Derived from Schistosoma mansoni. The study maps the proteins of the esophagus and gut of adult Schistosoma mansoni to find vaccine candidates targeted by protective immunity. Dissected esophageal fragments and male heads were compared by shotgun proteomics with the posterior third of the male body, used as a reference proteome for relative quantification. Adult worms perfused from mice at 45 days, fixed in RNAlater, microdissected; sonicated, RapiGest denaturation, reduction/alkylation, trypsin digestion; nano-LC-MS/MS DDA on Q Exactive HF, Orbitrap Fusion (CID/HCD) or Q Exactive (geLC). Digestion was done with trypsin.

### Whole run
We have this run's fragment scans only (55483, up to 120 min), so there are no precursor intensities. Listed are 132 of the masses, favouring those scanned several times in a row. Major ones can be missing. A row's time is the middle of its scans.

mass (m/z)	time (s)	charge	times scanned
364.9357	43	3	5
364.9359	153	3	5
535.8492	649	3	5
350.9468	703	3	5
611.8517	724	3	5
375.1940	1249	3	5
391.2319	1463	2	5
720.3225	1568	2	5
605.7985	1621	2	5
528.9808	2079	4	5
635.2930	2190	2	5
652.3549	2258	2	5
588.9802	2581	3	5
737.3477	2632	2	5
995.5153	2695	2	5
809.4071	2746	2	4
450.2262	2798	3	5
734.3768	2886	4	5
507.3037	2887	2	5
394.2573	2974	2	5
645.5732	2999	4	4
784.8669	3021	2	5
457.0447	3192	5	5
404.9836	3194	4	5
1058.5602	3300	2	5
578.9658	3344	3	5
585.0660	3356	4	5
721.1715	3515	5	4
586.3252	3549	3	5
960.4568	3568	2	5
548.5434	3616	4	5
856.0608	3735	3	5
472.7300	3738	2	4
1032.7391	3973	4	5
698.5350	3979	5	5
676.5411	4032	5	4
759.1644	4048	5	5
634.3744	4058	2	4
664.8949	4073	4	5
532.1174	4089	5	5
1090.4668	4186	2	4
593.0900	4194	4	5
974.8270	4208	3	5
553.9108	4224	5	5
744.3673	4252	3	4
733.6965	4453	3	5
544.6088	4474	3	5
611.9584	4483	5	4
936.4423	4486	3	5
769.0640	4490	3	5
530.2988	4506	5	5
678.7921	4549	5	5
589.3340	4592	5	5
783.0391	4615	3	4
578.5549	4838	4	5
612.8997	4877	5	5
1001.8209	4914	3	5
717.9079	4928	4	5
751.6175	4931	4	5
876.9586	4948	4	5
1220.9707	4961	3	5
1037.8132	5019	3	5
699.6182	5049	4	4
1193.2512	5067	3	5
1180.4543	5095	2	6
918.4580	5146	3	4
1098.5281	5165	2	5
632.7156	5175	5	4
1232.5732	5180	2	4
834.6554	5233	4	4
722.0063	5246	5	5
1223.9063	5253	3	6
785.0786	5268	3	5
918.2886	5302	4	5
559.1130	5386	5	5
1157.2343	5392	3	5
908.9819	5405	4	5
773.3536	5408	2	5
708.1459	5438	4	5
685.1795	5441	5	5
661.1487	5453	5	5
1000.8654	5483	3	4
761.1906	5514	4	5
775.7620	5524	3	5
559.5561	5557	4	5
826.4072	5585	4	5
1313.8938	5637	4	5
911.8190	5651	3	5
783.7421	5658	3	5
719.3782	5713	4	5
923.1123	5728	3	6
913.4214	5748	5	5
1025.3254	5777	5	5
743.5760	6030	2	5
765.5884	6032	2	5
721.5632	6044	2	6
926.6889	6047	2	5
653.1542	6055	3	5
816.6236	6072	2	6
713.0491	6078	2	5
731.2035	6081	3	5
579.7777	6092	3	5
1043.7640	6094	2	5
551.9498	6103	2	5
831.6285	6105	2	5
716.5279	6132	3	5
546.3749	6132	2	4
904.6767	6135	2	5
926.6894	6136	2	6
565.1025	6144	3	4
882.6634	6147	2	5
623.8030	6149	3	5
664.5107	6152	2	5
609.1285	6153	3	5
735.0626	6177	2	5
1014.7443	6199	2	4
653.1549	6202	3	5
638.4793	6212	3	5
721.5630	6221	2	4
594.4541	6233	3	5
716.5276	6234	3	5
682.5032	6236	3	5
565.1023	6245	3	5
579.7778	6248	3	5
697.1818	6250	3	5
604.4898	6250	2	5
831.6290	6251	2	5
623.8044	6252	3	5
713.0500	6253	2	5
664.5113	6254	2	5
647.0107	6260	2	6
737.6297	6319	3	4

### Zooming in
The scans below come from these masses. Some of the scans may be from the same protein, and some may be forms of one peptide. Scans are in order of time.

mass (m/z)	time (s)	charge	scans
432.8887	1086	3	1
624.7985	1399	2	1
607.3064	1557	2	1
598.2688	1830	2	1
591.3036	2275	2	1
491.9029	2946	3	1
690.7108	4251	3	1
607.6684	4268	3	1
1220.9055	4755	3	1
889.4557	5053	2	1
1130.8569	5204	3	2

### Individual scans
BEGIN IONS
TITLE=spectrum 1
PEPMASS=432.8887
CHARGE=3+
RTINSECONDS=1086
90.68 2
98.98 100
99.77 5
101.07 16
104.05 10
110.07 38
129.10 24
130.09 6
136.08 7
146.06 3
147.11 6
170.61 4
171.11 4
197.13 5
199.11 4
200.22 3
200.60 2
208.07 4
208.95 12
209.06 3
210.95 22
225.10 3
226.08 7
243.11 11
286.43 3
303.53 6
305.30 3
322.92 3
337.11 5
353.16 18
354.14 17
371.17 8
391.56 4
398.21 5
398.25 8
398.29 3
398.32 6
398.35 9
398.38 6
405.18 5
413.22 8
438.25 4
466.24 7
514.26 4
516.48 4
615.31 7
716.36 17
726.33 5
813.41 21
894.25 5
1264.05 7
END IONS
Hits:
- QNQIPTTTHEK	0.99
Fragment ions: 101.07 is a1+; 110.07 is imm(H); 129.10 is y1-H2O+; 130.09 is y1-NH3+; 147.11 is y1+; 171.11 is internal PT-CO; 199.11 is internal PT; 225.10 is b2-H2O+; 226.08 is b2-NH3+; 243.11 is b2+; 353.16 is b3-H2O+; 354.14 is b3-NH3+; 371.17 is b3+; 398.21 is y7-H2O++; 413.22 is y3+; 466.24 is b4-H2O+; 514.26 is y4+; 615.31 is y5+; 716.36 is y6+; 813.41 is y7+

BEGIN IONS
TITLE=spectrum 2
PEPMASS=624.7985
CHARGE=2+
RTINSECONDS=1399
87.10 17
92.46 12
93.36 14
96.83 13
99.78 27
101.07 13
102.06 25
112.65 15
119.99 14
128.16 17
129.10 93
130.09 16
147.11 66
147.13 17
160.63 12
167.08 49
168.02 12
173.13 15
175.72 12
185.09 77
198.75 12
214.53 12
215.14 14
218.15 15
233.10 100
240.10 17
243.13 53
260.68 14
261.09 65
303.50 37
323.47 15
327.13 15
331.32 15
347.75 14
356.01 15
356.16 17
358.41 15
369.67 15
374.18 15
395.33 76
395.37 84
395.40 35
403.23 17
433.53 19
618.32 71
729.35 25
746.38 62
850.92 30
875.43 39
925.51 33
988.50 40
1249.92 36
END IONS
Hits:
- EMLEQSQNAAK	0.99
Fragment ions: 101.07 is imm(Q); 102.06 is a1+; 129.10 is y1-H2O+; 130.09 is y1-NH3+; 147.11 is y1+; 218.15 is y2+; 233.10 is a2+; 261.09 is b2+; 356.16 is b3-H2O+; 374.18 is b3+; 403.23 is y4+; 618.32 is y6+; 729.35 is y7-NH3+; 746.38 is y7+; 875.43 is y8+; 988.50 is y9+

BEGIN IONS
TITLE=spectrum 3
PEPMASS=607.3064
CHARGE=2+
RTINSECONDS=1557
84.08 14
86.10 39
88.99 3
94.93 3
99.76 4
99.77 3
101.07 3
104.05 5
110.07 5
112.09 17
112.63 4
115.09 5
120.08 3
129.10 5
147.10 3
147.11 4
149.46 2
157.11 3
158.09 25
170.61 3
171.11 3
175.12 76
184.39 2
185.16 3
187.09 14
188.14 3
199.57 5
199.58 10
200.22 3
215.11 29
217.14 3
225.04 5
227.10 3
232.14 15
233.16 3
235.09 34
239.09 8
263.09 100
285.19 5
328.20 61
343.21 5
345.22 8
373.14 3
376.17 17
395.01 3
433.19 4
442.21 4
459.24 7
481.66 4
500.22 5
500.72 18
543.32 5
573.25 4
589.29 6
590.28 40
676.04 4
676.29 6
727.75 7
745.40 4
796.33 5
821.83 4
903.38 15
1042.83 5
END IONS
Hits: not identified

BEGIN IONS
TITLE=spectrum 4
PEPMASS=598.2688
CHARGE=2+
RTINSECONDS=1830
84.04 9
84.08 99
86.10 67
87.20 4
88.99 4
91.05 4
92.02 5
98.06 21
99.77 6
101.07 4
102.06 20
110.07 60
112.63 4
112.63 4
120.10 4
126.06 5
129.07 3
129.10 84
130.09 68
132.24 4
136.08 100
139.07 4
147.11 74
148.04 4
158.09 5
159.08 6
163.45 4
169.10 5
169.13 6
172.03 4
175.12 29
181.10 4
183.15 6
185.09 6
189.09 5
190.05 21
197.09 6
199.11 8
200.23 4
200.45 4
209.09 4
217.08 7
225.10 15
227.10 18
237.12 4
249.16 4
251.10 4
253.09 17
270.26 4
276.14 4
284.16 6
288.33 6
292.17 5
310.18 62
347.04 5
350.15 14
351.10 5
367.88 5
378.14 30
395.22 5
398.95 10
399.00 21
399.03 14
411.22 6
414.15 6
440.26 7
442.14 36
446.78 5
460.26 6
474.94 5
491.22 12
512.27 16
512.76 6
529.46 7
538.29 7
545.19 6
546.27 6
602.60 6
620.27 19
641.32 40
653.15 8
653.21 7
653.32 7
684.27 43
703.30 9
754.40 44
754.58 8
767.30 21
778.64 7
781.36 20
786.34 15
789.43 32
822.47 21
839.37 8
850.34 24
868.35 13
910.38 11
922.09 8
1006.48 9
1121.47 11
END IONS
Hits:
- [Acetyl]-M[Oxidation]DHLETTYK	0.99
Fragment ions: 84.04 is imm(E-H2O); 84.08 is imm(K-NH3); 86.10 is imm(L/I); 102.06 is imm(E); 110.07 is imm(H); 129.10 is y1-H2O+; 130.09 is y1-NH3+; 136.08 is imm(Y); 147.11 is y1+; 190.05 is b1+; 225.10 is internal DH-CO; 253.09 is internal DH; 292.17 is y2-H2O+; 310.18 is y2+; 378.14 is b3-CH4SO+; 411.22 is y3+; 414.15 is a3+; 442.14 is b3+; 491.22 is b4-CH4SO+; 512.27 is y4+; 620.27 is b5-CH4SO+; 641.32 is y5+; 684.27 is b5+; 754.40 is y6+; 767.30 is b6-H2O+; 868.35 is b7-H2O+; 1006.48 is y8+

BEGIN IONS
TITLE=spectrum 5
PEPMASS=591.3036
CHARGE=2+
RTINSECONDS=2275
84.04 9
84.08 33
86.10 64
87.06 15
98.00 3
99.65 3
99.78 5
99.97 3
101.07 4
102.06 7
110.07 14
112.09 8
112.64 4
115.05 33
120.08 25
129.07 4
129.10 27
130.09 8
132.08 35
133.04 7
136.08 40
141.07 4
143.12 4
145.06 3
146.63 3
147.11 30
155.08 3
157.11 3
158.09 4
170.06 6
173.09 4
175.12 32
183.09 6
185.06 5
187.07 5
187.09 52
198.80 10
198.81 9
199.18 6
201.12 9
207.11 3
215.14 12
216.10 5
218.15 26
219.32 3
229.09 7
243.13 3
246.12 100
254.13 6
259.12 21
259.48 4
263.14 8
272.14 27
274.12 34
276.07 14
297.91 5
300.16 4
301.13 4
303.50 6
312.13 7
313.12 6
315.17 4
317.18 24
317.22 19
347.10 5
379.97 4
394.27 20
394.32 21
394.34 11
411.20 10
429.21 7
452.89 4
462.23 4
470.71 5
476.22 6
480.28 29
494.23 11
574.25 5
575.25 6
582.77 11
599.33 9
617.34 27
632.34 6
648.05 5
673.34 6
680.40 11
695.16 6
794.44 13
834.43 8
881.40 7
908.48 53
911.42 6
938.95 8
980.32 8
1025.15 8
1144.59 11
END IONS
Hits:
- SWNNTVYVAK	0.99
Fragment ions: 84.08 is imm(K-NH3); 87.06 is imm(N); 129.10 is y1-H2O+; 130.09 is y1-NH3+; 136.08 is imm(Y); 147.11 is y1+; 201.12 is y2-NH3+; 218.15 is y2+; 246.12 is a2+; 274.12 is b2+; 315.17 is internal NTV; 317.22 is y3+; 429.21 is internal NNTV; 480.28 is y4+; 680.40 is y6+; 794.44 is y7+; 908.48 is y8+

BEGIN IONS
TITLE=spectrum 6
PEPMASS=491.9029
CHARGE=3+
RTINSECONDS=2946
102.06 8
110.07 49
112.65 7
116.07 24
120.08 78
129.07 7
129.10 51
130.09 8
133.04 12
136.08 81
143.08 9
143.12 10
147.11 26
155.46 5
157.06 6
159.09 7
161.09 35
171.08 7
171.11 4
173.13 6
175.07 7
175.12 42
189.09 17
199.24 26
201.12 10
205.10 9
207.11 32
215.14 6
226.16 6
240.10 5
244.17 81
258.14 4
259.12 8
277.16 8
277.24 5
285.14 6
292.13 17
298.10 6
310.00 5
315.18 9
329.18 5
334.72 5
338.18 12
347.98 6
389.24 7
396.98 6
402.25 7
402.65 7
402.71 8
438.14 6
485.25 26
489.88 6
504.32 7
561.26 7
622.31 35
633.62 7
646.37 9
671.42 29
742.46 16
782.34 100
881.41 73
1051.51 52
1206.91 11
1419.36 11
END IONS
Hits:
- TSSFGLVC[Carbamidomethyl]HFYR	0.99
Fragment ions: 110.07 is imm(H); 120.08 is imm(F); 133.04 is imm(C(cam)); 136.08 is imm(Y); 143.12 is internal GL-CO; 157.06 is internal SS-H2O; 161.09 is a2+; 171.08 is b2-H2O+; 171.11 is internal GL; 175.07 is internal SS; 175.12 is y1+; 189.09 is b2+; 205.10 is internal FG; 285.14 is internal HF; 292.13 is internal SFG; 298.10 is internal C[Carbamidomethyl]H; 338.18 is y2+; 485.25 is y3+; 622.31 is y4+; 782.34 is y5+; 881.41 is y6+; 1051.51 is y8+

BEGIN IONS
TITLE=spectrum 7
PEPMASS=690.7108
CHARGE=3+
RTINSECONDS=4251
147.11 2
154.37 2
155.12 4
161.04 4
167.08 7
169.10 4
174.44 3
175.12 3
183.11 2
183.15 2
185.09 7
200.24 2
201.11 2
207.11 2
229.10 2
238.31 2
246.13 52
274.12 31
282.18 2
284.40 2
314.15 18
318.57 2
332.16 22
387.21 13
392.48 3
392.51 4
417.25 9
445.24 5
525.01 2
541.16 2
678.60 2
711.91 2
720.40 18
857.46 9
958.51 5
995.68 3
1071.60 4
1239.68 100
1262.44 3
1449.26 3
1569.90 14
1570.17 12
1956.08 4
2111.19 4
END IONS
Hits:
- C[Carbamidomethyl]LIPSFIPAITHPLTYAR	0.90
Fragment ions: 167.08 is internal PS-H2O; 169.10 is internal PA; 175.12 is y1+; 185.09 is internal PS; 246.13 is a2+; 274.12 is b2+; 282.18 is internal IPA; 314.15 is internal PSF-H2O; 332.16 is internal PSF; 387.21 is b3+; 445.24 is internal IPSF; 720.40 is y6+; 857.46 is y7+; 958.51 is y8+; 1071.60 is y9+; 1239.68 is y11+

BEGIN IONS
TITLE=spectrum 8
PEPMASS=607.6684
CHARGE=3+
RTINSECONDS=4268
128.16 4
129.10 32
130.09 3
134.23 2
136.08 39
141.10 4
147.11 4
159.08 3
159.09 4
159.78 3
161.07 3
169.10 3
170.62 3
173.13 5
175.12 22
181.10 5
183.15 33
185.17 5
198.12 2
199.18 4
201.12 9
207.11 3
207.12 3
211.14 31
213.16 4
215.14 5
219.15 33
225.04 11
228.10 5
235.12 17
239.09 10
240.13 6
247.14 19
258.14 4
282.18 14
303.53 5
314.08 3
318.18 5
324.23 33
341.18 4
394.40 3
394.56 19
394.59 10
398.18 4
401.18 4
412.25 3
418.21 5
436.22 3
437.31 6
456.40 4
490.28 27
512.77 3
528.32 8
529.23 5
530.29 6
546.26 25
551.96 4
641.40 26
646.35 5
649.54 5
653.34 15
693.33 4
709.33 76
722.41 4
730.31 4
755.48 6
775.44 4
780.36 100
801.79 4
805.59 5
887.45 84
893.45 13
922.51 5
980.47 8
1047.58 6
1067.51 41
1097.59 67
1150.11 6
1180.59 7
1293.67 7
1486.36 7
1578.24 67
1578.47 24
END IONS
Hits:
- FVAPILLSSLAYQNER	0.99
Fragment ions: 136.08 is imm(Y); 175.12 is y1+; 219.15 is a2+; 247.14 is b2+; 282.18 is internal API; 318.18 is b3+; 324.23 is internal PIL; 401.18 is y3-NH3+; 418.21 is y3+; 437.31 is internal PILL; 528.32 is b5+; 529.23 is y4-NH3+; 546.26 is y4+; 641.40 is b6+; 709.33 is y5+; 780.36 is y6+; 893.45 is y7+; 980.47 is y8+; 1067.51 is y9+; 1180.59 is y10+; 1293.67 is y11+

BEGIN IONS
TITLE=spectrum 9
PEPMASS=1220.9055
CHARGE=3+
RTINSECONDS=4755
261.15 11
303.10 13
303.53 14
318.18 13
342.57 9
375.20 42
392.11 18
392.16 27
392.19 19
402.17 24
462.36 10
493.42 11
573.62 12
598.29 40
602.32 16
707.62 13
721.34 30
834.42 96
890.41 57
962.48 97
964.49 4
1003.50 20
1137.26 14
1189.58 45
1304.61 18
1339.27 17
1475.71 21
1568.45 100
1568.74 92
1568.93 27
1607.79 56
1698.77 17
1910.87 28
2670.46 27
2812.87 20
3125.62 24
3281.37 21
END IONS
Hits:
- NRTWYIQGTC[Carbamidomethyl]ATNSSGLFEGLDWLC[Carbamidomethyl]QNLGGKN	0.90
Fragment ions: 261.15 is y2+; 318.18 is y3+; 375.20 is y4+; 602.32 is y6+; 721.34 is b5+; 834.42 is b6+; 890.41 is y8+; 962.48 is b7+; 1003.50 is y9+; 1189.58 is y10+; 1304.61 is y11+; 1910.87 is b17+

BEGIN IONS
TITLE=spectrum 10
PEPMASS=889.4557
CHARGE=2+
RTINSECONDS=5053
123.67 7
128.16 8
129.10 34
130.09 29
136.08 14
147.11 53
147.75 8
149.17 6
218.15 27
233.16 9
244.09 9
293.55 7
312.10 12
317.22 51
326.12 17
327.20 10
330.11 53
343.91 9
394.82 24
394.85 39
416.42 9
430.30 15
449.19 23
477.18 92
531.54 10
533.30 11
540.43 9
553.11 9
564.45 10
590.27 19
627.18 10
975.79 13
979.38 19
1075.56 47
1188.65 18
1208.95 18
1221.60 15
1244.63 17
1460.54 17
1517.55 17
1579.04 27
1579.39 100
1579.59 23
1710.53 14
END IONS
Hits:
- C[Pyro-carbamidomethyl]SVFLLDSETNVLVAK	0.70
Fragment ions: 129.10 is y1-H2O+; 130.09 is y1-NH3+; 147.11 is y1+; 218.15 is y2+; 312.10 is b3-H2O+; 317.22 is y3+; 327.20 is internal NVL; 330.11 is b3+; 430.30 is y4+; 449.19 is a4+; 477.18 is b4+; 590.27 is b5+; 1075.56 is y10+; 1188.65 is y11+

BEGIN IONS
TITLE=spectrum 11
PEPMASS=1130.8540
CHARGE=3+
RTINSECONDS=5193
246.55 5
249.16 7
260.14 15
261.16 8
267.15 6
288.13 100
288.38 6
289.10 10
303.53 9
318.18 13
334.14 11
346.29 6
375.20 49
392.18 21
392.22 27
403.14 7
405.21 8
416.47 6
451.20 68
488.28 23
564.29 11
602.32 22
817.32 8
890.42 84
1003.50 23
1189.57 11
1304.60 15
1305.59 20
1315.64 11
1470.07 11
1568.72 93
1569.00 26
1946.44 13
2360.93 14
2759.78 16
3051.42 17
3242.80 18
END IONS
Against scan 9, this peptide measures about 270.15 Da lighter. Recurring here: that scan's y2+, y3+, y4+, y6+, y8+, y9+, y10+ and y11+. Moved by the same mass: scan 9's b5+ to 451.20 (b3+ here).
Hits:
- TWYIQGTC[Carbamidomethyl]ATNSSGLFEGLDWLC[Carbamidomethyl]QNLGGKN	0.90
Fragment ions: 260.14 is a2+; 261.16 is y2+; 288.13 is b2+; 289.10 is internal C[Carbamidomethyl]Q; 318.18 is y3+; 334.14 is internal FEG; 375.20 is y4+; 403.14 is internal C[Carbamidomethyl]QN; 405.21 is internal YIQ; 451.20 is b3+; 488.28 is y5+; 564.29 is b4+; 602.32 is y6+; 890.42 is y8+; 1003.50 is y9+; 1189.57 is y10+; 1304.60 is y11+; 1305.59 is y11+ iso1

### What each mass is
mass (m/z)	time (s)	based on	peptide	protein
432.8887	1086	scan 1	QNQIPTTTHEK	Thioredoxin domain-containing protein 9 (A0A3Q0KDS7)
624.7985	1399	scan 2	EMLEQSQNAAK	Phosphodiesterase (A0A3Q0KMK5)
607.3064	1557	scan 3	unknown	-
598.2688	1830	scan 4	[Acetyl]-M[Oxidation]DHLETTYK	Putative mitochondrial carrier (A0A3Q0KTZ0)
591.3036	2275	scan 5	SWNNTVYVAK	Phosphodiesterase (A0A3Q0KMK5)
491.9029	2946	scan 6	TSSFGLVC[Carbamidomethyl]HFYR	Thioredoxin domain-containing protein 9 (A0A3Q0KDS7)
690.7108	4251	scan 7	C[Carbamidomethyl]LIPSFIPAITHPLTYAR	Putative mitochondrial carrier (A0A3Q0KTZ0)
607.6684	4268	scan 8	FVAPILLSSLAYQNER	Phosphodiesterase (A0A3Q0KMK5)
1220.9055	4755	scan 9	NRTWYIQGTC[Carbamidomethyl]ATNSSGLFEGLDWLC[Carbamidomethyl]QNLGGKN	ADP-ribosylation factor (A0A3Q0KE19)
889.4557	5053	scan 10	C[Pyro-carbamidomethyl]SVFLLDSETNVLVAK (uncertain)	Phosphodiesterase (A0A3Q0KMK5), if the peptide is right
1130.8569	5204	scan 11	TWYIQGTC[Carbamidomethyl]ATNSSGLFEGLDWLC[Carbamidomethyl]QNLGGKN	ADP-ribosylation factor (A0A3Q0KE19)

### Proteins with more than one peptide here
- Scans 1 and 6: 2 peptides of Thioredoxin domain-containing protein 9 (A0A3Q0KDS7). These scans cover residues 32-42 and 118-129 of its 268 residues.
- Scans 2, 5 and 8: 3 peptides of Phosphodiesterase (A0A3Q0KMK5). These scans cover residues 29-39, 360-375 and 822-831 of its 965 residues. Scan 10 may belong here too.
- Scans 4 and 7: 2 peptides of Putative mitochondrial carrier (A0A3Q0KTZ0). These scans cover residues 1-27 of its 297 residues.
- Scans 9 and 11: 2 peptides of ADP-ribosylation factor (A0A3Q0KE19). These scans cover residues 150-181 of its 181 residues.